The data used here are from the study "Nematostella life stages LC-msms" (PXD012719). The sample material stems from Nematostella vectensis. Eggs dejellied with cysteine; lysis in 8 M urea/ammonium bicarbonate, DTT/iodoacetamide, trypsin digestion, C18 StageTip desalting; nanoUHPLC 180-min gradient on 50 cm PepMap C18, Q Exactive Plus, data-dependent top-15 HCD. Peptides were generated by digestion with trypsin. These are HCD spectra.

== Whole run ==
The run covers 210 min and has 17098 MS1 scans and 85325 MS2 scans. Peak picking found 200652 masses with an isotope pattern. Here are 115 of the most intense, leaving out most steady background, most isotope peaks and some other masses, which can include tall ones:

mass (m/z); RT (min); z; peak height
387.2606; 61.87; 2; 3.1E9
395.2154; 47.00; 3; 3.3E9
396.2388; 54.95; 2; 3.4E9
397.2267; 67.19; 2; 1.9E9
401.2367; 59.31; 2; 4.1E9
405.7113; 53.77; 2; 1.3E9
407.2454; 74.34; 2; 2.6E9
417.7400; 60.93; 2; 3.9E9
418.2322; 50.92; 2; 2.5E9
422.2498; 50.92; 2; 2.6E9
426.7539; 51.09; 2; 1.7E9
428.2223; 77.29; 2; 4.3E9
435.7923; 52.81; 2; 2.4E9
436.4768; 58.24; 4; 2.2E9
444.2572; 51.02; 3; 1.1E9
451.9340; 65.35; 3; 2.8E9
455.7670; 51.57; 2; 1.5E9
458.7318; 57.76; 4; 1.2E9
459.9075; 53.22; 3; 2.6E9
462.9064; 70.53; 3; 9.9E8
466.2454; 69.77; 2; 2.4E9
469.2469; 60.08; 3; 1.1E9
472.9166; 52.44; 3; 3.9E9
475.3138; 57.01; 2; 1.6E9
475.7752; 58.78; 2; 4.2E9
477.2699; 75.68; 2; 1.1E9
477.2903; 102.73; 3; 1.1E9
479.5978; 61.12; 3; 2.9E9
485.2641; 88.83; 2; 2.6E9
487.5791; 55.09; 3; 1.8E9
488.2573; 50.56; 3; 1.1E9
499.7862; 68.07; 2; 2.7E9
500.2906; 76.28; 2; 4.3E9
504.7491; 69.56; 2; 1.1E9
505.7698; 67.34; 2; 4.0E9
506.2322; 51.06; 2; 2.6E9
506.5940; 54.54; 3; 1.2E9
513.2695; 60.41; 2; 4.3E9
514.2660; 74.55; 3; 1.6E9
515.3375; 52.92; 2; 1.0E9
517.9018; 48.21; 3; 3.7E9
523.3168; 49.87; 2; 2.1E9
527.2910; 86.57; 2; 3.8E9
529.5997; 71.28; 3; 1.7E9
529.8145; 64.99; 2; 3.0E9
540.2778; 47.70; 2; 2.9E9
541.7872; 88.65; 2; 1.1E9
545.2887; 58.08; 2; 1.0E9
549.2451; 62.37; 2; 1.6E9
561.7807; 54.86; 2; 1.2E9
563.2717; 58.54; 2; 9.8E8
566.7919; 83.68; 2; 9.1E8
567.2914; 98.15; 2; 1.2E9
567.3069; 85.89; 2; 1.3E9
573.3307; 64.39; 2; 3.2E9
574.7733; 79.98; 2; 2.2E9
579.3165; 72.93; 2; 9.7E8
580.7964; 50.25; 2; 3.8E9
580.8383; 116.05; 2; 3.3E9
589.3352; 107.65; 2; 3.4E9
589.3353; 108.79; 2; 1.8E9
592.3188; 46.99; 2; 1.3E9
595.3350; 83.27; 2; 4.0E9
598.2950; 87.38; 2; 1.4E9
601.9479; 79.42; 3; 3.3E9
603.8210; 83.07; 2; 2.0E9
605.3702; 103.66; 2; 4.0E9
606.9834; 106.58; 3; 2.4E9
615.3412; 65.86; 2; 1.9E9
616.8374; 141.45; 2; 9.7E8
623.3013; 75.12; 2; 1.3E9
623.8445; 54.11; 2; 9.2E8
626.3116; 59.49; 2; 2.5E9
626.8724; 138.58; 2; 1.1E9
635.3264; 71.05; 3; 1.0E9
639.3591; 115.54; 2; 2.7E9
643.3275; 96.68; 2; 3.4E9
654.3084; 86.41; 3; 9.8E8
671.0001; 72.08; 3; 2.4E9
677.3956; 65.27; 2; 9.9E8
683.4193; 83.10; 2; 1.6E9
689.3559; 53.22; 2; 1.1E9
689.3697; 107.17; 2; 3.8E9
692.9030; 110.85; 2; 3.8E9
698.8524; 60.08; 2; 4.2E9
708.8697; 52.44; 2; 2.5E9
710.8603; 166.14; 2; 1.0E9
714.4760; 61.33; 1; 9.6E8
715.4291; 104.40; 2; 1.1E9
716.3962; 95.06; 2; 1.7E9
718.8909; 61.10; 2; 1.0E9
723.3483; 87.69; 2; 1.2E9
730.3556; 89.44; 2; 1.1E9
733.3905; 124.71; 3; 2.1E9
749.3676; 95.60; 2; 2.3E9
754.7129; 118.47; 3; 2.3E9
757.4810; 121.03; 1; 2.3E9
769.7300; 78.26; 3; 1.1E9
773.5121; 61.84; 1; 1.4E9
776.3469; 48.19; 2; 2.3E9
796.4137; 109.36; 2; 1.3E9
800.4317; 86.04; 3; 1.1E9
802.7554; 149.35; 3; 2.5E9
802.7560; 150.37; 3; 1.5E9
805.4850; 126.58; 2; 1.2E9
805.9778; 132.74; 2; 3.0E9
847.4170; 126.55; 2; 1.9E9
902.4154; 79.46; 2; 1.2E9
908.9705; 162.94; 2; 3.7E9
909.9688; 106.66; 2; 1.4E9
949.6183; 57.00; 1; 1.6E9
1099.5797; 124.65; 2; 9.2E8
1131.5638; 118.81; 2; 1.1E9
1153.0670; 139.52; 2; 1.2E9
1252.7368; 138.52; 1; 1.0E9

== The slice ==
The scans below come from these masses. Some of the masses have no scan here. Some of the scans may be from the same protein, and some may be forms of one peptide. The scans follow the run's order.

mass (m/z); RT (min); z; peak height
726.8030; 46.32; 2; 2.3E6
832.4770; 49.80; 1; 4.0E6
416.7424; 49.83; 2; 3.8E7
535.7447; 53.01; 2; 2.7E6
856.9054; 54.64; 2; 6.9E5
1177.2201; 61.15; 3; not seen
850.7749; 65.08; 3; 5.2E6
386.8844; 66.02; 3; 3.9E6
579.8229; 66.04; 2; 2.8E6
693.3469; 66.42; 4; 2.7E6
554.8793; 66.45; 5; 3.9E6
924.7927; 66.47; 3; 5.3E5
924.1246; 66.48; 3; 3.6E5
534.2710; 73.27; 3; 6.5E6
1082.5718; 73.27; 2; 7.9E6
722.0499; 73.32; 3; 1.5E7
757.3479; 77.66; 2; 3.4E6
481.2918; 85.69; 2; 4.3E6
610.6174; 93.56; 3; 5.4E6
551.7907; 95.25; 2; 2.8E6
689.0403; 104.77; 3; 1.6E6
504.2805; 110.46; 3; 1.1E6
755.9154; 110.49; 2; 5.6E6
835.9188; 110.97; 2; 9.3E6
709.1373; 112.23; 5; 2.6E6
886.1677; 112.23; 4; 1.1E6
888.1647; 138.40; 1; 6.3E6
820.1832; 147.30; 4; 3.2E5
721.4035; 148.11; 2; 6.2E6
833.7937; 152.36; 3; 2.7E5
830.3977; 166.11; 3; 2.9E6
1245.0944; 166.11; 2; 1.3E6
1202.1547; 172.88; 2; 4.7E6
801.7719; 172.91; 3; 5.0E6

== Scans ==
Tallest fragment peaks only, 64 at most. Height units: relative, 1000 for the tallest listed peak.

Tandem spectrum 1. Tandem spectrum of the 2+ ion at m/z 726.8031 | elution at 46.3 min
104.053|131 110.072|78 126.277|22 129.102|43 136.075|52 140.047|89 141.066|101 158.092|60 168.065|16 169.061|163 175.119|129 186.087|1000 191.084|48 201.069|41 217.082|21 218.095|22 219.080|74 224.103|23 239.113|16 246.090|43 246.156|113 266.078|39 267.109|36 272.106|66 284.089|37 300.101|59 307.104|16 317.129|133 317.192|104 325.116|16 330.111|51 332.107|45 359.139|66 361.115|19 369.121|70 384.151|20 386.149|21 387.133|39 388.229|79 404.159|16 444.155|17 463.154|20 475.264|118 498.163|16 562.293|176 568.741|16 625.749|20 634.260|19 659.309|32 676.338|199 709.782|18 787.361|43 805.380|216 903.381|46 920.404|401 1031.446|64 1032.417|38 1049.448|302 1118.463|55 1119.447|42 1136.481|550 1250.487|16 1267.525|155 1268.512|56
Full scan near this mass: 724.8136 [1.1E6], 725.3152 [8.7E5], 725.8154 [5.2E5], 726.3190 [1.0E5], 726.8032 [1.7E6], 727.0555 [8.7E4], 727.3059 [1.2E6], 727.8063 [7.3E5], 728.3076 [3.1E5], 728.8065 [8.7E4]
Best hit: ANMSEDENSSAAAR (prob. 99%)
Protein: Eukaryotic translation initiation factor 3 subunit M (v1g192238, A7SPX9)
What each peak is:
m/z 104.053: imm M
m/z 158.092: a2
m/z 169.061: b2-NH3
m/z 175.119: y1
m/z 186.087: b2
m/z 191.084: int. MS-CO
m/z 201.069: int. MS-H2O
m/z 217.082: int. SE
m/z 218.095: int. NM-CO
m/z 219.080: int. MS
m/z 246.090: int. NM
m/z 246.156: y2
m/z 300.101: b3-NH3
m/z 317.129: b3
m/z 317.192: y3
m/z 332.107: int. SED
m/z 386.149: b4-H2O
m/z 387.133: b4-NH3
m/z 388.229: y4
m/z 404.159: b4
m/z 475.264: y5
m/z 562.293: y6
m/z 568.741: y11^2
m/z 625.749: y12-NH3^2
m/z 634.260: y12^2
m/z 659.309: y7-NH3
m/z 676.338: y7
m/z 787.361: y8-H2O
m/z 805.380: y8
m/z 903.381: y9-NH3
m/z 920.404: y9
m/z 1031.446: y10-H2O
m/z 1032.417: y10-NH3
m/z 1049.448: y10
m/z 1118.463: y11-H2O
m/z 1119.447: y11-NH3
m/z 1136.481: y11
m/z 1250.487: y12-NH3
m/z 1267.525: y12

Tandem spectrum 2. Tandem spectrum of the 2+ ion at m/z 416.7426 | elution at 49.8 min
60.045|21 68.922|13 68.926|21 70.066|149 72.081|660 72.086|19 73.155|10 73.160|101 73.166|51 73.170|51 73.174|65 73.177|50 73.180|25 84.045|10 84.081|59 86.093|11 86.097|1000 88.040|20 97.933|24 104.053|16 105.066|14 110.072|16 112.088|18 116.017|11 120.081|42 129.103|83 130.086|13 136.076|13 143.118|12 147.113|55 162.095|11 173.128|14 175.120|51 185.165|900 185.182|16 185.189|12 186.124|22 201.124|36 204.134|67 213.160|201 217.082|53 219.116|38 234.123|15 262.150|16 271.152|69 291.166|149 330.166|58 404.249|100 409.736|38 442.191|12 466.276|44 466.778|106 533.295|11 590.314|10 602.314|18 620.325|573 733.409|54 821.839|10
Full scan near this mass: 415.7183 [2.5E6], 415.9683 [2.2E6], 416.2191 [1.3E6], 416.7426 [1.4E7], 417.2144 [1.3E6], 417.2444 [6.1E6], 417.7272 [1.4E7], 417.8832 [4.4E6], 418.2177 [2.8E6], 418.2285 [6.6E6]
Best hit: VISELSGK (prob. 99%)
Protein: Large ribosomal subunit protein P2 (NEMVEDRAFT_v1g160310, A7RLY2)
What each peak is:
m/z 60.045: imm S
m/z 72.081: imm V
m/z 84.045: imm E-H2O
m/z 84.081: imm K-NH3
m/z 86.097: imm L/I
m/z 129.103: y1-H2O
m/z 130.086: y1-NH3
m/z 147.113: y1
m/z 173.128: int. IS-CO
m/z 185.165: a2
m/z 186.124: y2-H2O
m/z 201.124: int. IS
m/z 204.134: y2
m/z 213.160: b2
m/z 217.082: int. SE
m/z 291.166: y3
m/z 330.166: int. ISE
m/z 404.249: y4
m/z 533.295: y5
m/z 602.314: y6-H2O
m/z 620.325: y6
m/z 733.409: y7

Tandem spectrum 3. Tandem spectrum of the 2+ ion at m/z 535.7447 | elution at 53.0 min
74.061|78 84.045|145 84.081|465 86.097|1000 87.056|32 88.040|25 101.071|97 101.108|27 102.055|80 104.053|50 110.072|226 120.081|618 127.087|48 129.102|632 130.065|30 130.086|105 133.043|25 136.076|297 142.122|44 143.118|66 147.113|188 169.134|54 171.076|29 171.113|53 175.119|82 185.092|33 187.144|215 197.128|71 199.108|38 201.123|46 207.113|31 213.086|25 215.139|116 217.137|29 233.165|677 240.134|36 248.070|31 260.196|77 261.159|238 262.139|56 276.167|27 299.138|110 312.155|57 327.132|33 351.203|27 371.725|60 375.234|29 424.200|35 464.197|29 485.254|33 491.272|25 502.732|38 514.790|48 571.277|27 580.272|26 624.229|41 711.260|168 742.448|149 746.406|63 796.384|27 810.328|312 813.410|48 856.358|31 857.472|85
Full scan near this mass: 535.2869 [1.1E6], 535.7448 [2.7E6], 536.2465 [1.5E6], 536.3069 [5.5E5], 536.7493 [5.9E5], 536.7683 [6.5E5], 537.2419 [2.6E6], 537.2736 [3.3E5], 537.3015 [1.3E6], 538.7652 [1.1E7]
Best hit: FIVSC(+57.02)SDDK (prob. 99%)
Protein: Lissencephaly-1 homolog (v1g242515, A7S338)
What each peak is:
m/z 84.081: imm K-NH3
m/z 86.097: imm L/I
m/z 88.040: imm D
m/z 101.108: imm K
m/z 120.081: imm F
m/z 129.102: y1-H2O
m/z 130.086: y1-NH3
m/z 133.043: imm C(cam)
m/z 147.113: y1
m/z 233.165: a2
m/z 248.070: int. SC(+57.02)
m/z 261.159: b2
m/z 262.139: y2
m/z 464.197: y4
m/z 624.229: y5
m/z 711.260: y6
m/z 810.328: y7

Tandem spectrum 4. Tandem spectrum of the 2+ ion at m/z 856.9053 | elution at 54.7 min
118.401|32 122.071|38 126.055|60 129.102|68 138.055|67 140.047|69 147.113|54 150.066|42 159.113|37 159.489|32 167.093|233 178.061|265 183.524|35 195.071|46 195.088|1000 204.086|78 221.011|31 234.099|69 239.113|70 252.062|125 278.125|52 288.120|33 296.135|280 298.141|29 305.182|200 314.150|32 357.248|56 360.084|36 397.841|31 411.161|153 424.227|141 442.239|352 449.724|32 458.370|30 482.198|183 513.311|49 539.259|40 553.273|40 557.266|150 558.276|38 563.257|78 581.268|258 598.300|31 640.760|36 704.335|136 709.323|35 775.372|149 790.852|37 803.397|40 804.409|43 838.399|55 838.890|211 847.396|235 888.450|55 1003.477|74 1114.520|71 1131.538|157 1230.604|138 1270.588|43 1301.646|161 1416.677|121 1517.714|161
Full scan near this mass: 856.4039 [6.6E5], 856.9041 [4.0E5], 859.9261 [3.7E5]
Best hit: GHTDAVQDLAFDHTGK picked at isotope +1 (prob. 99%)
Protein: Lissencephaly-1 homolog (v1g242515, A7S338)
What each peak is:
m/z 129.102: y1-H2O
m/z 147.113: y1
m/z 167.093: a2
m/z 195.088: b2
m/z 239.113: int. HT
m/z 278.125: b3-H2O
m/z 288.120: int. TDA
m/z 296.135: b3
m/z 305.182: y3
m/z 411.161: b4
m/z 424.227: y4-H2O
m/z 442.239: y4
m/z 482.198: b5
m/z 539.259: y5-H2O
m/z 553.273: a6
m/z 557.266: y5
m/z 563.257: b6-H2O
m/z 581.268: b6
m/z 704.335: y6
m/z 709.323: b7
m/z 775.372: y7
m/z 847.396: parent-H2O^2
m/z 888.450: y8
m/z 1003.477: y9
m/z 1114.520: y10-NH3
m/z 1131.538: y10
m/z 1230.604: y11
m/z 1301.646: y12
m/z 1416.677: y13
m/z 1517.714: y14

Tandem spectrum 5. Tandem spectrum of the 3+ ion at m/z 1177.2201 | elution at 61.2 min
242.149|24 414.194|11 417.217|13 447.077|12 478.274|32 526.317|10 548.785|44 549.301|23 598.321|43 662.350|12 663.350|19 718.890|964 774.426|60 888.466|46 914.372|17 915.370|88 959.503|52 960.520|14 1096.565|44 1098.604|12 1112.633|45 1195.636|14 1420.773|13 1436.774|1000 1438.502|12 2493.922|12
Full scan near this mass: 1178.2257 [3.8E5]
Best hit: no confident match

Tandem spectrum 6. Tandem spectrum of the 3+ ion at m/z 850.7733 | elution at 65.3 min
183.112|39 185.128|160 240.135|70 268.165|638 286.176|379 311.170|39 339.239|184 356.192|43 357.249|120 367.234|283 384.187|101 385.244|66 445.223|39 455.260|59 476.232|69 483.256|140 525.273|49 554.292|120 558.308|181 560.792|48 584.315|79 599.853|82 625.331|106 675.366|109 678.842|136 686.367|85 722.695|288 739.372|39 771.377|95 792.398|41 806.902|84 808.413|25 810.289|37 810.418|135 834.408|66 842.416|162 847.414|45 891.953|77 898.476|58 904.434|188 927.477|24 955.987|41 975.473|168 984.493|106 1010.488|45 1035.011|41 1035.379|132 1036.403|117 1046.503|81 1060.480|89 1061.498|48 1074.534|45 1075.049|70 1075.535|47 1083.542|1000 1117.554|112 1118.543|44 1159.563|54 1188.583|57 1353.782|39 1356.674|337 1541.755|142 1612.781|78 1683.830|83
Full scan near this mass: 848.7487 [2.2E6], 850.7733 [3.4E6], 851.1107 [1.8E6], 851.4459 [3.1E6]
Best hit: LATVPTGGAVAAGGAPAAAAAGGDAKAEEK (prob. 99%)
Protein: Large ribosomal subunit protein P2 (NEMVEDRAFT_v1g160310, A7RLY2)
What each peak is:
m/z 185.128: b2
m/z 240.135: int. APA
m/z 268.165: b3-H2O
m/z 286.176: b3
m/z 311.170: int. APAA
m/z 357.249: a4
m/z 367.234: b4-H2O
m/z 384.187: int. PTGGA
m/z 385.244: b4
m/z 476.232: y4
m/z 483.256: int. PTGGAV
m/z 675.366: y6
m/z 678.842: y15^2
m/z 771.377: y18^2
m/z 806.902: y19^2
m/z 842.416: y20^2
m/z 847.414: y8
m/z 891.953: y21^2
m/z 904.434: y9
m/z 927.477: y22^2
m/z 955.987: y23^2
m/z 975.473: y10
m/z 984.493: y24^2
m/z 1035.011: y25^2
m/z 1046.503: y11
m/z 1074.534: y26-H2O^2
m/z 1083.542: y26^2
m/z 1117.554: y12
m/z 1188.583: y13
m/z 1356.674: y15
m/z 1541.755: y18
m/z 1612.781: y19
m/z 1683.830: y20

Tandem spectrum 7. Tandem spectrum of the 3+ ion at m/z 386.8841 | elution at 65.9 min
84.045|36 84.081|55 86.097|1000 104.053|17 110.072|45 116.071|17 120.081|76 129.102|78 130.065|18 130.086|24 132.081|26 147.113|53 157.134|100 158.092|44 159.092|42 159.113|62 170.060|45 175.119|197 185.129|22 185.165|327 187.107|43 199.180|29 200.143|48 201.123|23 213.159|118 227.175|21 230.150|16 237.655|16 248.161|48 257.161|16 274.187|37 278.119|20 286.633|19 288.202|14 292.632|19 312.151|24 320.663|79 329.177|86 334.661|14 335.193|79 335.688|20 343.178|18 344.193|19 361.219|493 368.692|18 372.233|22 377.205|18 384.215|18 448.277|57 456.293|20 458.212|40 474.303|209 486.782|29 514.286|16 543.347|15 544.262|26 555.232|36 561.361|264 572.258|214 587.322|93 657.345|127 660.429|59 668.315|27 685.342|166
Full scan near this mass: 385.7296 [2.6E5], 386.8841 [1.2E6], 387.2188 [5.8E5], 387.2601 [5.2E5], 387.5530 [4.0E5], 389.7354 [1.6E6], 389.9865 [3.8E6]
Best hit: WRDNLLSVR (prob. 99%)
Protein: Eukaryotic translation initiation factor 3 subunit M (v1g192238, A7SPX9)
What each peak is:
m/z 86.097: imm L/I
m/z 158.092: y1-NH3
m/z 159.092: imm W
m/z 159.113: int. SV-CO
m/z 175.119: y1
m/z 187.107: int. SV
m/z 199.180: int. LL-CO
m/z 201.123: int. LS
m/z 227.175: int. LL
m/z 237.655: y4^2
m/z 257.161: y2-NH3
m/z 274.187: y2
m/z 278.119: b4-NH3^2
m/z 286.633: b4^2
m/z 334.661: b5-NH3^2
m/z 343.178: b5^2
m/z 344.193: y3-NH3
m/z 361.219: y3
m/z 456.293: y4-H2O
m/z 458.212: b3
m/z 474.303: y4
m/z 486.782: y8^2
m/z 544.262: a4
m/z 555.232: b4-NH3
m/z 572.258: b4
m/z 657.345: a5
m/z 668.315: b5-NH3
m/z 685.342: b5

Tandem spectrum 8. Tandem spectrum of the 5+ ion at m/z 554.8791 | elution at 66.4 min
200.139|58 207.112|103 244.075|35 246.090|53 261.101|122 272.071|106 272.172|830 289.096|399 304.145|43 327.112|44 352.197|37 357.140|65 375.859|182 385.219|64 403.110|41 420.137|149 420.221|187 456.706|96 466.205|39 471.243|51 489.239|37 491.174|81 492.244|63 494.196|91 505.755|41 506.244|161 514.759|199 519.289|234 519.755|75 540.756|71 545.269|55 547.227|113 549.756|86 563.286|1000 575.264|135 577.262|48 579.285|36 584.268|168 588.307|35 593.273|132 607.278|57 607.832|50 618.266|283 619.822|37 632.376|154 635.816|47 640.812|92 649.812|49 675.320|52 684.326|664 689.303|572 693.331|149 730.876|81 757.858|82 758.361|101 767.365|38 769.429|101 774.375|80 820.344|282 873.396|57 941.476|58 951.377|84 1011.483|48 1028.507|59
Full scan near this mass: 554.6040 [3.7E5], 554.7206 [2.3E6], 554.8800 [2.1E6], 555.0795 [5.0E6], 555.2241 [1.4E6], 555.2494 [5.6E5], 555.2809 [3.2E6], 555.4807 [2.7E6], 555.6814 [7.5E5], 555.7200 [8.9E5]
Best hit: TLHGHDHNVSSISFLPSGDHLVSASR (prob. 99%)
Protein: Lissencephaly-1 homolog (v1g242515, A7S338)
What each peak is:
m/z 352.197: b3
m/z 357.140: int. PSGD
m/z 375.859: y11^3
m/z 385.219: y7^2
m/z 420.221: y4
m/z 456.706: b8^2
m/z 466.205: int. DHNV
m/z 471.243: y9^2
m/z 494.196: int. PSGDH
m/z 505.755: y10-H2O^2
m/z 506.244: b9^2
m/z 514.759: y10^2
m/z 519.289: y5
m/z 540.756: b10-H2O^2
m/z 549.756: b10^2
m/z 563.286: y11^2
m/z 584.268: b11-H2O^2
m/z 593.273: b11^2
m/z 607.278: int. PSGDHL
m/z 619.822: y12^2
m/z 632.376: y6
m/z 640.812: b12-H2O^2
m/z 649.812: b12^2
m/z 684.326: b13-H2O^2
m/z 693.331: b13^2
m/z 757.858: b14-H2O^2
m/z 758.361: b14-H2O^2 M+1
m/z 769.429: y7
m/z 941.476: y9
m/z 1011.483: b9
m/z 1028.507: y10

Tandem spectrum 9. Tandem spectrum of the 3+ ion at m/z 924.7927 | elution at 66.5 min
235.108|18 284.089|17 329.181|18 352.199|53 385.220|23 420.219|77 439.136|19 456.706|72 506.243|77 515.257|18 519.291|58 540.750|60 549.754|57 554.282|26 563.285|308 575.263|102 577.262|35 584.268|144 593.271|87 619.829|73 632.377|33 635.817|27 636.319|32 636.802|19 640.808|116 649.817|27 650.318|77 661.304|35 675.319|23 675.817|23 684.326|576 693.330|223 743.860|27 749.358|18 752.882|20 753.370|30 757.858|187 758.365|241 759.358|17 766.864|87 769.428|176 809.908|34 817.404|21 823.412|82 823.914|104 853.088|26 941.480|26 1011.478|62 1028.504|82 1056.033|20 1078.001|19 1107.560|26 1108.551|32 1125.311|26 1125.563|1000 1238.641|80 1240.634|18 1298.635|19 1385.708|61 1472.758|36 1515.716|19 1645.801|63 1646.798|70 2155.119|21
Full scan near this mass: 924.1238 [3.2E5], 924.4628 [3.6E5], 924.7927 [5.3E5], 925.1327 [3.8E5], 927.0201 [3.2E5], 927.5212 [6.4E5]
Best hit: TLHGHDHNVSSISFLPSGDHLVSASR picked at isotope +2 (prob. 99%)
Protein: Lissencephaly-1 homolog (v1g242515, A7S338)
What each peak is:
m/z 235.108: int. SF
m/z 352.199: b3
m/z 385.220: y7^2
m/z 420.219: y4
m/z 456.706: b8^2
m/z 506.243: b9^2
m/z 519.291: y5
m/z 540.750: b10-H2O^2
m/z 549.754: b10^2
m/z 554.282: y11-H2O^2
m/z 563.285: y11^2
m/z 584.268: b11-H2O^2
m/z 593.271: b11^2
m/z 619.829: y12^2
m/z 632.377: y6
m/z 640.808: b12-H2O^2
m/z 649.817: b12^2
m/z 650.318: b12^2 M+1
m/z 661.304: b6
m/z 684.326: b13-H2O^2
m/z 693.330: b13^2
m/z 757.858: b14-H2O^2
m/z 758.365: b14-NH3^2
m/z 766.864: b14^2
m/z 769.428: y7
m/z 823.412: b15^2
m/z 823.914: b15^2 M+1
m/z 941.480: y9
m/z 1011.478: b9
m/z 1028.504: y10
m/z 1107.560: y11-H2O
m/z 1108.551: y11-NH3
m/z 1125.563: y11
m/z 1238.641: y12
m/z 1298.635: b12
m/z 1385.708: y13
m/z 1472.758: y14
m/z 1515.716: b14-NH3
m/z 1645.801: b15
m/z 1646.798: b15 M+1

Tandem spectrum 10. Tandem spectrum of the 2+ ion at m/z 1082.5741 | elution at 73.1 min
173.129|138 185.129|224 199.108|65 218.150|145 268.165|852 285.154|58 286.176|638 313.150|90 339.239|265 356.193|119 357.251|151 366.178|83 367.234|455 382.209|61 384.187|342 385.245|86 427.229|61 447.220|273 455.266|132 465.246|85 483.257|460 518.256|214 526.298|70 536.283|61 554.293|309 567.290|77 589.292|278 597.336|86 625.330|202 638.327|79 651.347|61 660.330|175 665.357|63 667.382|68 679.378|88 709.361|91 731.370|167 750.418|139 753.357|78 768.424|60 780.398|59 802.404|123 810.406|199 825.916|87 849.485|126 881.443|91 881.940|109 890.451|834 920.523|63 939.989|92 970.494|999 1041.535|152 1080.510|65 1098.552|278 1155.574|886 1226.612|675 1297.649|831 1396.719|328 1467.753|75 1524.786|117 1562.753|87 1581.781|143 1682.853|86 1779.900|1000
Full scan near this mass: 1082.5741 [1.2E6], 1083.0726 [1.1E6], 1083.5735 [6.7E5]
Compared with scan 6, this peptide measures about 386.16 Da lighter. The peaks in common include that scan's b2, b3 and b4. Moved by the same mass: that scan's y9 to 518.256 (y6 here), y11 to 660.330 (y8 here), y13 to 802.404 (y10 here), y15 to 970.494 (y12 here), y18 to 1155.574 (y15 here).
Best hit: LATVPTGGAVAAGGAPAAAAAGGDAKA (prob. 99%)
Protein: Large ribosomal subunit protein P2 (NEMVEDRAFT_v1g160310, A7RLY2)
What each peak is:
m/z 185.129: b2
m/z 199.108: int. PT
m/z 218.150: y2
m/z 268.165: b3-H2O
m/z 285.154: int. GGAV
m/z 286.176: b3
m/z 313.150: int. PTGG
m/z 357.251: a4
m/z 367.234: b4-H2O
m/z 382.209: int. PAAAA
m/z 384.187: int. PTGGA
m/z 385.245: b4
m/z 483.257: int. PTGGAV
m/z 518.256: y6
m/z 589.292: y7
m/z 660.330: y8
m/z 679.378: b8-H2O
m/z 731.370: y9
m/z 750.418: b9-H2O
m/z 768.424: b9
m/z 802.404: y10
m/z 849.485: b10-H2O
m/z 881.443: y23-H2O^2
m/z 881.940: y23-NH3^2
m/z 890.451: y23^2
m/z 920.523: b11-H2O
m/z 939.989: y24^2
m/z 970.494: y12
m/z 1041.535: y13
m/z 1098.552: y14
m/z 1155.574: y15
m/z 1226.612: y16
m/z 1297.649: y17
m/z 1396.719: y18
m/z 1467.753: y19
m/z 1524.786: y20
m/z 1682.853: y22
m/z 1779.900: y23

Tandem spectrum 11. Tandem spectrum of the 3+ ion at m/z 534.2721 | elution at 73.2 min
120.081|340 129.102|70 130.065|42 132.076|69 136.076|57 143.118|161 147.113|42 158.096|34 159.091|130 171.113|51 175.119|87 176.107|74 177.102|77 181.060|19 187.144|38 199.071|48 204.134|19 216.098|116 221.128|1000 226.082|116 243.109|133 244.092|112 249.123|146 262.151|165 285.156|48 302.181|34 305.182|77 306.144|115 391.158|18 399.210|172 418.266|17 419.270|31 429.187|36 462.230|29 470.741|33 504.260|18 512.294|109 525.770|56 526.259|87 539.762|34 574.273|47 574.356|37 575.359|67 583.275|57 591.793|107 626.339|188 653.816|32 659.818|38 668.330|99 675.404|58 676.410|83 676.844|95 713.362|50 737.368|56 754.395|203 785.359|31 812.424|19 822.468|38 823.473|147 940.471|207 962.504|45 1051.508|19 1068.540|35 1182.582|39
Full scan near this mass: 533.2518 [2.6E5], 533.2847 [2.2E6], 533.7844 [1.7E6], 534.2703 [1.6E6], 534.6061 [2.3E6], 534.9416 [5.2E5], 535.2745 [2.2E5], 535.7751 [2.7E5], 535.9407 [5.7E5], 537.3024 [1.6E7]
Best hit: TFGINQWQNLHSR (prob. 99%)
Protein: Eukaryotic translation initiation factor 3 subunit M (v1g192238, A7SPX9)
What each peak is:
m/z 120.081: imm F
m/z 143.118: int. GI-CO
m/z 159.091: imm W
m/z 171.113: int. GI
m/z 175.119: y1
m/z 221.128: a2
m/z 243.109: int. NQ
m/z 249.123: b2
m/z 262.151: y2
m/z 285.156: int. GIN
m/z 306.144: b3
m/z 399.210: y3
m/z 429.187: int. NQW
m/z 462.230: y7-NH3^2
m/z 470.741: y7^2
m/z 512.294: y4
m/z 525.770: y8-H2O^2
m/z 526.259: y8-NH3^2
m/z 583.275: y9-NH3^2
m/z 591.793: y9^2
m/z 626.339: y5
m/z 668.330: y11-NH3^2
m/z 676.844: y11^2
m/z 737.368: y6-NH3
m/z 754.395: y6
m/z 940.471: y7
m/z 1051.508: y8-NH3
m/z 1068.540: y8
m/z 1182.582: y9

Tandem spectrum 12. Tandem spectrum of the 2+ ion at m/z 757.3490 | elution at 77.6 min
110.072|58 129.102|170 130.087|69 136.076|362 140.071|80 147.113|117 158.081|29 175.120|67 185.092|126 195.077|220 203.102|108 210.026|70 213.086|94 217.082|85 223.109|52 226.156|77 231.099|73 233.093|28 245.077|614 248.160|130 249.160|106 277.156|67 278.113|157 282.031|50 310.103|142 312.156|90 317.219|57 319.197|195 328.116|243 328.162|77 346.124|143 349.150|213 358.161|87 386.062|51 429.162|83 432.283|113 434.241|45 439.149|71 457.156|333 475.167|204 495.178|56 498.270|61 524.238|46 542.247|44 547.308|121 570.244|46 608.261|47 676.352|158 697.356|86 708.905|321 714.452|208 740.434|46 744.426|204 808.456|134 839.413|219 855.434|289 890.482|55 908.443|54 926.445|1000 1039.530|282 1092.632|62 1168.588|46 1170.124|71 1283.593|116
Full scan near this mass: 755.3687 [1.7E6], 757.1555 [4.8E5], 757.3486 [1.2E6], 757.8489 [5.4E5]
Best hit: ETDEISYEDLATK (prob. 99%)
Protein: Eukaryotic translation initiation factor 3 subunit M (v1g192238, A7SPX9)
What each peak is:
m/z 129.102: y1-H2O
m/z 130.087: y1-NH3
m/z 136.076: imm Y
m/z 147.113: y1
m/z 203.102: a2
m/z 213.086: b2-H2O
m/z 217.082: int. TD
m/z 231.099: b2
m/z 245.077: int. DE
m/z 248.160: y2
m/z 319.197: y3
m/z 328.116: b3-H2O
m/z 346.124: b3
m/z 358.161: int. DEI
m/z 432.283: y4
m/z 457.156: b4-H2O
m/z 475.167: b4
m/z 547.308: y5
m/z 570.244: b5-H2O
m/z 676.352: y6
m/z 839.413: y7
m/z 908.443: y8-H2O
m/z 926.445: y8
m/z 1039.530: y9
m/z 1283.593: y11

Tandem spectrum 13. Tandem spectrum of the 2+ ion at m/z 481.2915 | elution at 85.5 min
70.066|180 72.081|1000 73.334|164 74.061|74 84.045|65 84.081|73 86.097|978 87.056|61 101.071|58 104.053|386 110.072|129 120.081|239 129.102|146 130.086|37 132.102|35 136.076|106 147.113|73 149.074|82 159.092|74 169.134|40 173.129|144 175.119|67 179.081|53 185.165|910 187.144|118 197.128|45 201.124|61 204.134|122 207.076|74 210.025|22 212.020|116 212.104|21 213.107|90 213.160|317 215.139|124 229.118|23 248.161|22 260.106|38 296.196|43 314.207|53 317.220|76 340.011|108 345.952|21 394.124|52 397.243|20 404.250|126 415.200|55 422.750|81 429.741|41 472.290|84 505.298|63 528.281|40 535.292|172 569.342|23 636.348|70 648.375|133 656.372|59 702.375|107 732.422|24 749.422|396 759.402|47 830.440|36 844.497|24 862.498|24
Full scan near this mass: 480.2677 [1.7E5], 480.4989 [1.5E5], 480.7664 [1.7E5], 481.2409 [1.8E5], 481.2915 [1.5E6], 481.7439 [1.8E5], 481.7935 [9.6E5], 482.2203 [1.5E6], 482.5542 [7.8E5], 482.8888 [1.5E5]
Best hit: VLTLMSIGK (prob. 99%)
Protein: Eukaryotic translation initiation factor 3 subunit M (v1g192238, A7SPX9)
What each peak is:
m/z 72.081: imm V
m/z 74.061: imm T
m/z 84.081: imm K-NH3
m/z 86.097: imm L/I
m/z 104.053: imm M
m/z 129.102: y1-H2O
m/z 130.086: y1-NH3
m/z 147.113: y1
m/z 173.129: int. SI-CO
m/z 185.165: a2
m/z 187.144: int. LT-CO
m/z 197.128: int. LT-H2O
m/z 201.124: int. SI
m/z 204.134: y2
m/z 213.160: b2
m/z 215.139: int. LT
m/z 296.196: b3-H2O
m/z 314.207: b3
m/z 317.220: y3
m/z 404.250: y4
m/z 422.750: y8-H2O^2
m/z 472.290: parent-H2O^2
m/z 535.292: y5
m/z 648.375: y6
m/z 749.422: y7
m/z 844.497: y8-H2O
m/z 862.498: y8

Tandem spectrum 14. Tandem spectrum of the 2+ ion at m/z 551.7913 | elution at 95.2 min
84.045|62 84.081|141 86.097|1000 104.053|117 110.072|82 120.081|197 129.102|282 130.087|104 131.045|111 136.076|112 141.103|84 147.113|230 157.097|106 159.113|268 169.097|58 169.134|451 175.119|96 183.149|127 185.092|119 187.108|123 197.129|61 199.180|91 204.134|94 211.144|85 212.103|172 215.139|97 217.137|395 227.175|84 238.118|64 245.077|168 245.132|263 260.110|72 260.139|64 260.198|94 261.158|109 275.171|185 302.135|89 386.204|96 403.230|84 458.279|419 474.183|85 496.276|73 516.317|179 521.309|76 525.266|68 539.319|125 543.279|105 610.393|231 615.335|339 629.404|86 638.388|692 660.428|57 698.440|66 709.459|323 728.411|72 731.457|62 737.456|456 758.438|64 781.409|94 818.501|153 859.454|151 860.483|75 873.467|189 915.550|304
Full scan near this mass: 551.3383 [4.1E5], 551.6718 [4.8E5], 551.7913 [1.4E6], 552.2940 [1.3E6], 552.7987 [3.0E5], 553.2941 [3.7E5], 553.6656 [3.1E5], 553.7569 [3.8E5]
Best hit: (+43.01)-SVDEIIQAGK (prob. 90%)
Protein: Large ribosomal subunit protein P2 (NEMVEDRAFT_v1g160310, A7RLY2)
What each peak is:
m/z 84.045: imm E-H2O
m/z 84.081: imm K-NH3
m/z 86.097: imm L/I
m/z 129.102: y1-H2O
m/z 130.087: y1-NH3
m/z 131.045: b1
m/z 147.113: y1
m/z 187.108: y2-NH3
m/z 204.134: y2
m/z 212.103: b2-H2O
m/z 275.171: y3
m/z 386.204: y4-NH3
m/z 403.230: y4
m/z 474.183: b4
m/z 516.317: y5
m/z 543.279: parent-NH3^2
m/z 629.404: y6
m/z 758.438: y7
m/z 873.467: y8

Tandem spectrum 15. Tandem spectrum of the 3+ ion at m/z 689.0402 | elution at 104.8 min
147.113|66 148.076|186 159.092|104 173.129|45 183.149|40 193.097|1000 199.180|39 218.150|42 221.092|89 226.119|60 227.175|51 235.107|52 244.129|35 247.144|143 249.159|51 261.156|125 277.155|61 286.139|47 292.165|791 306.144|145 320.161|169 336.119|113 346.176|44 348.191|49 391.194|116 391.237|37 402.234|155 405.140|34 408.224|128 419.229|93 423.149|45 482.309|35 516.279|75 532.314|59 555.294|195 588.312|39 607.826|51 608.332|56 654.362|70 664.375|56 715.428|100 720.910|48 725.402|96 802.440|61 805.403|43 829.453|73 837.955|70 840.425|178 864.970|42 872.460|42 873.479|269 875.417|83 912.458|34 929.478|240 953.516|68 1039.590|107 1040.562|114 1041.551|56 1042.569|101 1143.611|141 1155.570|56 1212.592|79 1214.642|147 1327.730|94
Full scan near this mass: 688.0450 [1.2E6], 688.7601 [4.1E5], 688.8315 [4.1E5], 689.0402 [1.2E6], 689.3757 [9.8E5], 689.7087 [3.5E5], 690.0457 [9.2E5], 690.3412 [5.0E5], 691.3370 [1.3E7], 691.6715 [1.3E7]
Best hit: (+57.02)-YVAAYLLATLGNNKNPSAK (prob. 85%)
Protein: Large ribosomal subunit protein P2 (NEMVEDRAFT_v1g160310, A7RLY2)
What each peak is:
m/z 147.113: y1
m/z 193.097: a1
m/z 199.180: int. LL-CO
m/z 218.150: y2
m/z 221.092: b1
m/z 227.175: int. LL
m/z 235.107: int. AY
m/z 249.159: int. YL-CO
m/z 277.155: int. YL
m/z 292.165: a2
m/z 306.144: int. AAY
m/z 320.161: b2
m/z 348.191: int. AYL
m/z 391.194: b3
m/z 402.234: y4
m/z 419.229: int. AAYL
m/z 516.279: y5
m/z 607.826: y12^2
m/z 608.332: y12^2 M+1
m/z 664.375: y13^2
m/z 720.910: y14^2
m/z 802.440: y15^2
m/z 829.453: y16-NH3^2
m/z 837.955: y16^2
m/z 864.970: y17-NH3^2
m/z 872.460: y8
m/z 873.479: y17^2
m/z 912.458: y9-NH3
m/z 929.478: y9
m/z 1042.569: y10
m/z 1143.611: y11
m/z 1214.642: y12
m/z 1327.730: y13

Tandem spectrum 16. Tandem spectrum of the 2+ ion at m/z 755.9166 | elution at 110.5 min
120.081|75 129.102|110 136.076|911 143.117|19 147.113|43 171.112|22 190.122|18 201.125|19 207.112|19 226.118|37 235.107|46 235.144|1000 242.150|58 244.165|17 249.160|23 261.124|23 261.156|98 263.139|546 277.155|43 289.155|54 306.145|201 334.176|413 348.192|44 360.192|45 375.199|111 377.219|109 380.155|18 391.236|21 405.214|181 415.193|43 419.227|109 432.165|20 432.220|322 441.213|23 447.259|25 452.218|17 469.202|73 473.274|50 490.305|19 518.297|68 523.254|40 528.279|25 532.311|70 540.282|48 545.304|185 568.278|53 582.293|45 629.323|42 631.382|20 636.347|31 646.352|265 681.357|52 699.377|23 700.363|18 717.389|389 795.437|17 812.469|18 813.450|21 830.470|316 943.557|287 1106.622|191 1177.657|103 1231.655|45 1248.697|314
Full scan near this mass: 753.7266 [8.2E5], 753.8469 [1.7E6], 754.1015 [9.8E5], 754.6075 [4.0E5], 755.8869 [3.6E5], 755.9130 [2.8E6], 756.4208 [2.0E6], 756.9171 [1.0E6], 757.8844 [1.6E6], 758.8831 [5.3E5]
Best hit: YVAAYLLATLGNNK (prob. 99%)
Protein: Large ribosomal subunit protein P2 (NEMVEDRAFT_v1g160310, A7RLY2)
What each peak is:
m/z 129.102: y1-H2O
m/z 136.076: imm Y
m/z 143.117: int. VA-CO
m/z 147.113: y1
m/z 171.112: int. VA
m/z 207.112: int. AY-CO
m/z 235.107: int. AY
m/z 235.144: a2
m/z 242.150: int. VAA
m/z 249.160: int. YL-CO
m/z 261.156: y2
m/z 263.139: b2
m/z 277.155: int. YL
m/z 306.145: int. AAY
m/z 334.176: b3
m/z 348.192: int. AYL
m/z 375.199: y3
m/z 377.219: a4
m/z 405.214: b4
m/z 415.193: y4-NH3
m/z 419.227: int. AAYL
m/z 432.220: y4
m/z 528.279: y5-NH3
m/z 540.282: a5
m/z 545.304: y5
m/z 568.278: b5
m/z 629.323: y6-NH3
m/z 646.352: y6
m/z 681.357: b6
m/z 699.377: y7-H2O
m/z 700.363: y7-NH3
m/z 717.389: y7
m/z 812.469: y8-H2O
m/z 813.450: y8-NH3
m/z 830.470: y8
m/z 943.557: y9
m/z 1106.622: y10
m/z 1177.657: y11
m/z 1248.697: y12

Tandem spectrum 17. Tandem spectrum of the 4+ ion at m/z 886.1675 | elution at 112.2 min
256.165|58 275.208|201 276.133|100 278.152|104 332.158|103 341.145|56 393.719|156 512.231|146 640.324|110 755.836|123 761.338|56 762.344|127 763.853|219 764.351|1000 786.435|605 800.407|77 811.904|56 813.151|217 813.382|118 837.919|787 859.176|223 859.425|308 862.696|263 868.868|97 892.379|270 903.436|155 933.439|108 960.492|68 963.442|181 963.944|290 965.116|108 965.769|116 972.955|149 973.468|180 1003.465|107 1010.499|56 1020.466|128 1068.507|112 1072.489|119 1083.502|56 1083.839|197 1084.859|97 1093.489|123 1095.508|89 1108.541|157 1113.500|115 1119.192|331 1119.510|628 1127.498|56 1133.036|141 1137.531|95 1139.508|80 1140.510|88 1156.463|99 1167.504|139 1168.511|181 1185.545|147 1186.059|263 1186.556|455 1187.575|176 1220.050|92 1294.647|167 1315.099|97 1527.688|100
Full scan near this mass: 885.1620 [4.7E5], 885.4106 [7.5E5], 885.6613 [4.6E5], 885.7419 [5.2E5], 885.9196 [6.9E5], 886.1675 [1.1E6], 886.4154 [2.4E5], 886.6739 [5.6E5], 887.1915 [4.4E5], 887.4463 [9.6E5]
Best hit: AIADYLHQC(+57.02)GFEDTLN(+0.98)AFKQDANMPGELDKK picked at isotope +1 (prob. 65%); else AIADYLHQC(+57.02)GFEDTLNAFKQ(+0.98)DANMPGELDKK picked at isotope +1 (prob. 15%); else AIADYLHQC(+57.02)GFEDTLNAFKQDAN(+0.98)MPGELDKK picked at isotope +1 (prob. 5%)
Protein: Lissencephaly-1 homolog (v1g242515, A7S338)
What each peak is (first sequence):
m/z 256.165: b3
m/z 275.208: y2
m/z 393.719: y7^2
m/z 512.231: int. PGELD
m/z 786.435: y7
m/z 837.919: y15-NH3^2
m/z 1068.507: y19^2
m/z 1072.489: b9
m/z 1119.510: y29^3
m/z 1133.036: y20^2
m/z 1220.050: b21^2
m/z 1315.099: y23^2

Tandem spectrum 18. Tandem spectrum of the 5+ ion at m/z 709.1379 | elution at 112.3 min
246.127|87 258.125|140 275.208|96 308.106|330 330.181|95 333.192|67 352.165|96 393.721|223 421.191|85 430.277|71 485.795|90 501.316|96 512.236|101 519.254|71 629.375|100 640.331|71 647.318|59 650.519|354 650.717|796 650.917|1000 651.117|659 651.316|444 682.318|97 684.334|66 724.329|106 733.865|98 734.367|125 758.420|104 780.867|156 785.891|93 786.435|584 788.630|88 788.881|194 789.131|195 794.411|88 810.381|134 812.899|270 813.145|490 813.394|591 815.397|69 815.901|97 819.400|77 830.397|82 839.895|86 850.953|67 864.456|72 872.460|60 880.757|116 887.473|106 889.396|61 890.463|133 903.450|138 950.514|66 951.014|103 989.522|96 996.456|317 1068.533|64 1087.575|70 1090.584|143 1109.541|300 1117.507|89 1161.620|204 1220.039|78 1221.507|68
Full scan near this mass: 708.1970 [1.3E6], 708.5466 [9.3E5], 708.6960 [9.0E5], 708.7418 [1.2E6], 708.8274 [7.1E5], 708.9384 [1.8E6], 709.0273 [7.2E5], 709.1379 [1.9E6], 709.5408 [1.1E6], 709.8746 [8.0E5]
Best hit: AIADYLHQC(+57.02)GFEDTLNAFKQDANMPGELDKK picked at isotope +2 (prob. 55%)
Protein: Lissencephaly-1 homolog (v1g242515, A7S338), if the peptide is right
What each peak is:
m/z 275.208: y2
m/z 393.721: y7^2
m/z 640.331: y17^3
m/z 786.435: y7
m/z 903.450: y16^2

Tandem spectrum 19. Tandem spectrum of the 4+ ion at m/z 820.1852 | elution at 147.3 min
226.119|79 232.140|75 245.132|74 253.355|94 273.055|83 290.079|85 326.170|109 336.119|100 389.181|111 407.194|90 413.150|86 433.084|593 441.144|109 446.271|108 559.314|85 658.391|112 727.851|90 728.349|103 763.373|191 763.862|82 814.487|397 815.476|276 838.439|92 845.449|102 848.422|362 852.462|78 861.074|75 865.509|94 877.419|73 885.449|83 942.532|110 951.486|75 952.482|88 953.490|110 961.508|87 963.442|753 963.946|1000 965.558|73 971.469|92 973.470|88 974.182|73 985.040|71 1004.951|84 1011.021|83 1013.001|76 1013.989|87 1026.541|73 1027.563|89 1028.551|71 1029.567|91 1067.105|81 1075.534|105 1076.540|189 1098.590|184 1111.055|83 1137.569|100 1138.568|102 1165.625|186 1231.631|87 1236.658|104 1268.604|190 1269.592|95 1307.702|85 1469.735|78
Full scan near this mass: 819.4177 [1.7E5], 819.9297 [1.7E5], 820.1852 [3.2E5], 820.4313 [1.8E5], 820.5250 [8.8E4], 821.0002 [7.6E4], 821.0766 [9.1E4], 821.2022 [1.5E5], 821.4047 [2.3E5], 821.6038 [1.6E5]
Best hit: MLSSDDKMIHVVLPEPLDEALQGVVEVVGR picked at isotope +2 (prob. 90%)
Protein: Replication protein A 14 kDa subunit (NEMVEDRAFT_v1g236362, A7RHZ6)
What each peak is:
m/z 232.140: y2
m/z 245.132: b2
m/z 326.170: int. PLD
m/z 389.181: b7^2
m/z 559.314: y5
m/z 658.391: y6
m/z 814.487: y8
m/z 848.422: b15^2
m/z 942.532: y9
m/z 953.490: b17^2
m/z 1011.021: b18^2
m/z 1075.534: b19^2
m/z 1111.055: b20^2
m/z 1231.631: b22^2
m/z 1469.735: b13

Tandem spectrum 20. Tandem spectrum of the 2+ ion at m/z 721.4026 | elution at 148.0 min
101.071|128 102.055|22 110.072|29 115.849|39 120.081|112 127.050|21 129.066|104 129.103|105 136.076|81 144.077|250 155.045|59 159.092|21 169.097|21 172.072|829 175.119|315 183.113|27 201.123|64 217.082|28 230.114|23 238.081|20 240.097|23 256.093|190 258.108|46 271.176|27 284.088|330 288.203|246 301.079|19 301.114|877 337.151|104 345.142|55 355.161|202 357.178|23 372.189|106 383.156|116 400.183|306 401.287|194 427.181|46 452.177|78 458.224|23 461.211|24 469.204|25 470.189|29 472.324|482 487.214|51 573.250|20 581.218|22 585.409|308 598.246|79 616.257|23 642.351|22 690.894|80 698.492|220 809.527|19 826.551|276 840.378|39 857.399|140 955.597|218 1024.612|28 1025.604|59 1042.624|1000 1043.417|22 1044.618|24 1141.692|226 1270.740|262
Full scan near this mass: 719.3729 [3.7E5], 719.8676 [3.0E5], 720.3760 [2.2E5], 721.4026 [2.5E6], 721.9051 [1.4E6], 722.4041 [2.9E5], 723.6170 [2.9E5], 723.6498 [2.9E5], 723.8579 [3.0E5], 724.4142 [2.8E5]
Best hit: no confident match

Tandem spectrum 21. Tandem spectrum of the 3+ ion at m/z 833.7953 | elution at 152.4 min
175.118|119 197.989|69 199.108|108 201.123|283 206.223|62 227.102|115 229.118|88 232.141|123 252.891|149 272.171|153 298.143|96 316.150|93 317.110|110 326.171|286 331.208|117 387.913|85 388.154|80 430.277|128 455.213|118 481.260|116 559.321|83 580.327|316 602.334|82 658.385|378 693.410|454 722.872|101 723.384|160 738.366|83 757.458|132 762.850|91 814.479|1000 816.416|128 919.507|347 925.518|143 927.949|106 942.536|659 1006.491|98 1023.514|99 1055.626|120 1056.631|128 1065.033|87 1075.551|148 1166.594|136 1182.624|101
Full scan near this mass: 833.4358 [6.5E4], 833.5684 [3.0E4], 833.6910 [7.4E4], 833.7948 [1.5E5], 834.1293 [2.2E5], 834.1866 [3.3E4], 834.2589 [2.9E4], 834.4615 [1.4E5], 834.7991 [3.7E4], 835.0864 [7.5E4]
Best hit: MIHVVLPEPLDEALQGVVEVVGR (prob. 99%)
Protein: Replication protein A 14 kDa subunit (NEMVEDRAFT_v1g236362, A7RHZ6)
What each peak is:
m/z 175.118: y1
m/z 199.108: int. PE-CO
m/z 201.123: int. LD-CO
m/z 227.102: int. PE
m/z 229.118: int. LD
m/z 232.141: y2
m/z 326.171: int. PLD
m/z 331.208: y3
m/z 430.277: y4
m/z 455.213: int. EPLD
m/z 481.260: b4
m/z 559.321: y5
m/z 580.327: b5
m/z 658.385: y6
m/z 693.410: b6
m/z 722.872: b13^2
m/z 757.458: y7
m/z 814.479: y8
m/z 919.507: b8
m/z 925.518: y9-NH3
m/z 942.536: y9
m/z 1055.626: y10
m/z 1056.631: y10 M+1

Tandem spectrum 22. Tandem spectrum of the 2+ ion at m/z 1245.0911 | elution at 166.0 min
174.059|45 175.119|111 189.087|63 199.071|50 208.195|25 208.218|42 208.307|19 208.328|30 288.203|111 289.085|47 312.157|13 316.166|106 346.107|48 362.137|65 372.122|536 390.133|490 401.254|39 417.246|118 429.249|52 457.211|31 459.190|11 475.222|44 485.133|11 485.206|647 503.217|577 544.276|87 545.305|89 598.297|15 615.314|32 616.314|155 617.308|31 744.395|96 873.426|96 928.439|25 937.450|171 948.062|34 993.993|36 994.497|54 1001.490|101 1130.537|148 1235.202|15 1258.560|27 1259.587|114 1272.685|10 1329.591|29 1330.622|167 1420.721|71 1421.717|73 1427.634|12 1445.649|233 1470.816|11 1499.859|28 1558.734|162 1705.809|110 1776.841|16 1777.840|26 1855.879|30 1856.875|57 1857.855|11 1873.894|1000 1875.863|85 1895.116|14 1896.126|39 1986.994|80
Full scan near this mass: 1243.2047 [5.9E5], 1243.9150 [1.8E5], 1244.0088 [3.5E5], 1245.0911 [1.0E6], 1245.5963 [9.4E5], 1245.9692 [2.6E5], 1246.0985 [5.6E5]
Best hit: (+42.01)-MDTLLPAFIDAEEQEQAQEIR (prob. 99%)
Protein: Eukaryotic translation initiation factor 3 subunit M (v1g192238, A7SPX9)
What each peak is:
m/z 174.059: b1
m/z 175.119: y1
m/z 288.203: y2
m/z 289.085: b2
m/z 316.166: int. PAF
m/z 362.137: a3
m/z 372.122: b3-H2O
m/z 390.133: b3
m/z 417.246: y3
m/z 429.249: int. LPAF
m/z 475.222: a4
m/z 485.206: b4-H2O
m/z 503.217: b4
m/z 544.276: int. PAFID
m/z 545.305: y4
m/z 615.314: int. PAFIDA
m/z 744.395: y6
m/z 928.439: y16-H2O^2
m/z 937.450: y16^2
m/z 993.993: y17^2
m/z 994.497: y17^2 M+1
m/z 1130.537: y9
m/z 1259.587: y10
m/z 1330.622: y11
m/z 1427.634: y12-H2O
m/z 1445.649: y12
m/z 1558.734: y13
m/z 1705.809: y14
m/z 1776.841: y15
m/z 1777.840: y15 M+1
m/z 1855.879: y16-H2O
m/z 1856.875: y16-NH3
m/z 1873.894: y16
m/z 1986.994: y17

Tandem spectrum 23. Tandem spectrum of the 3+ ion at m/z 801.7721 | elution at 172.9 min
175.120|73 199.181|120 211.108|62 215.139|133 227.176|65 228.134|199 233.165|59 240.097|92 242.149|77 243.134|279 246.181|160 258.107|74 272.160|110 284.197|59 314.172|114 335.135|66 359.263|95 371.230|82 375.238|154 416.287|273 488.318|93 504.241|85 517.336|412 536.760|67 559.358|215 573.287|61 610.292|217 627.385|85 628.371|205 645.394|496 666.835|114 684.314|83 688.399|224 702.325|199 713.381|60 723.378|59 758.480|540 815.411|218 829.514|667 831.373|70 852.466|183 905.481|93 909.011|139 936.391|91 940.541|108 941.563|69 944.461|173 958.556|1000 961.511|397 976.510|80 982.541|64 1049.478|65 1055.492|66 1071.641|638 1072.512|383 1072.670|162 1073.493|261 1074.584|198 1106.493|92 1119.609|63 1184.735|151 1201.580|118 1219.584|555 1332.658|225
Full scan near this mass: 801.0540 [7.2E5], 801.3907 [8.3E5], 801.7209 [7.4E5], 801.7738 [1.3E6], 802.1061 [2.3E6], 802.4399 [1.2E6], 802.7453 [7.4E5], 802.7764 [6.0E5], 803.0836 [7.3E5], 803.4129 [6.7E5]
Best hit: LGISSDEIEQFLIEAIQTGLVK (prob. 99%)
Protein: Eukaryotic translation initiation factor 3 subunit M (v1g192238, A7SPX9)
What each peak is:
m/z 199.181: int. LI-CO
m/z 215.139: int. EI-CO
m/z 227.176: int. LI
m/z 240.097: int. EQ-H2O
m/z 242.149: int. IQ
m/z 243.134: int. EI
m/z 246.181: y2
m/z 258.107: int. EQ
m/z 272.160: int. TGL
m/z 284.197: b3
m/z 314.172: int. IEA
m/z 359.263: y3
m/z 371.230: b4
m/z 416.287: y4
m/z 517.336: y5
m/z 573.287: b6
m/z 627.385: y6-H2O
m/z 628.371: y6-NH3
m/z 645.394: y6
m/z 684.314: b7-H2O
m/z 702.325: b7
m/z 758.480: y7
m/z 815.411: b8
m/z 829.514: y8
m/z 940.541: y9-H2O
m/z 944.461: b9
m/z 958.556: y9
m/z 1055.492: b10-NH3
m/z 1071.641: y10
m/z 1072.512: b10
m/z 1184.735: y11
m/z 1201.580: b11-H2O
m/z 1219.584: b11
m/z 1332.658: b12

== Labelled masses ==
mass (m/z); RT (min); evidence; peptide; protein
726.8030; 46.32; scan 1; ANMSEDENSSAAAR; v1g192238
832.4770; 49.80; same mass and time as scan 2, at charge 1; VISELSGK; Large ribosomal subunit protein P2 (A7RLY2)
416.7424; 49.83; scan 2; VISELSGK; Large ribosomal subunit protein P2 (A7RLY2)
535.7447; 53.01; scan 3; FIVSC(+57.02)SDDK; v1g242515
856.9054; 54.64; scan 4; GHTDAVQDLAFDHTGK picked at isotope +1; v1g242515
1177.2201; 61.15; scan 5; unknown; -
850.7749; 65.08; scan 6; LATVPTGGAVAAGGAPAAAAAGGDAKAEEK; Large ribosomal subunit protein P2 (A7RLY2)
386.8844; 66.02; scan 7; WRDNLLSVR; v1g192238
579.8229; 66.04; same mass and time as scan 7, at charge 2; WRDNLLSVR; v1g192238
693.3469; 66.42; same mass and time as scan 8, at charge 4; TLHGHDHNVSSISFLPSGDHLVSASR; v1g242515
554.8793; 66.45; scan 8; TLHGHDHNVSSISFLPSGDHLVSASR; v1g242515
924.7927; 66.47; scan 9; TLHGHDHNVSSISFLPSGDHLVSASR picked at isotope +2; v1g242515
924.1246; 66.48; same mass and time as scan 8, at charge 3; TLHGHDHNVSSISFLPSGDHLVSASR; v1g242515
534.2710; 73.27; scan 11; TFGINQWQNLHSR; v1g192238
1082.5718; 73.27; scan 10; LATVPTGGAVAAGGAPAAAAAGGDAKA; Large ribosomal subunit protein P2 (A7RLY2)
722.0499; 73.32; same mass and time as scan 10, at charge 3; LATVPTGGAVAAGGAPAAAAAGGDAKA; Large ribosomal subunit protein P2 (A7RLY2)
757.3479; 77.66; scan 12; ETDEISYEDLATK; v1g192238
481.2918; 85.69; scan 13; VLTLMSIGK; v1g192238
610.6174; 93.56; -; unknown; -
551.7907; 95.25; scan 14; (+43.01)-SVDEIIQAGK; Large ribosomal subunit protein P2 (A7RLY2)
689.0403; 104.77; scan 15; (+57.02)-YVAAYLLATLGNNKNPSAK; Large ribosomal subunit protein P2 (A7RLY2)
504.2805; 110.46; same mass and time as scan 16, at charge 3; YVAAYLLATLGNNK; Large ribosomal subunit protein P2 (A7RLY2)
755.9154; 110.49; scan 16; YVAAYLLATLGNNK; Large ribosomal subunit protein P2 (A7RLY2)
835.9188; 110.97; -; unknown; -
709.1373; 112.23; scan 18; AIADYLHQC(+57.02)GFEDTLNAFKQDANMPGELDKK picked at isotope +2 (uncertain); v1g242515, if the peptide is right
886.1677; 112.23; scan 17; AIADYLHQC(+57.02)GFEDTLN(+0.98)AFKQDANMPGELDKK picked at isotope +1 (uncertain); v1g242515
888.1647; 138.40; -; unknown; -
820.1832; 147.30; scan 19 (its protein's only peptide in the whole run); MLSSDDKMIHVVLPEPLDEALQGVVEVVGR picked at isotope +2; Replication protein A 14 kDa subunit (A7RHZ6) (rests on one peptide)
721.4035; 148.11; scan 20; unknown; -
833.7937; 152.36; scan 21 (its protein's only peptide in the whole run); MIHVVLPEPLDEALQGVVEVVGR; Replication protein A 14 kDa subunit (A7RHZ6) (rests on one peptide)
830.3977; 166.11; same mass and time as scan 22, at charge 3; (+42.01)-MDTLLPAFIDAEEQEQAQEIR; v1g192238
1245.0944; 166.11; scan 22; (+42.01)-MDTLLPAFIDAEEQEQAQEIR; v1g192238
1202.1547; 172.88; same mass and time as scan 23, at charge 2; LGISSDEIEQFLIEAIQTGLVK; v1g192238
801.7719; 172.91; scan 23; LGISSDEIEQFLIEAIQTGLVK; v1g192238

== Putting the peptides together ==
- Scans 1, 7, 11, 12, 13, 22 and 23: 7 peptides of Eukaryotic translation initiation factor 3 subunit M (v1g192238, A7SPX9). These scans cover residues 1-21, 91-104, 281-324, 343-355 and 359-367 of its 379 residues.
- Scans 2, 6, 10, 14, 15 and 16: 6 peptides of Large ribosomal subunit protein P2 (NEMVEDRAFT_v1g160310, A7RLY2). These scans cover residues 3-21, 42-59 and 62-91 of its 113 residues.
- Scans 3, 4, 8, 9 and 17: 4 peptides of Lissencephaly-1 homolog (v1g242515, A7S338). These scans cover residues 14-44, 146-161, 185-210 and 351-359 of its 409 residues. Scan 18 may belong here too.
- Scans 19 and 21: 2 peptides of Replication protein A 14 kDa subunit (NEMVEDRAFT_v1g236362, A7RHZ6). These scans cover residues 37-66 of its 114 residues.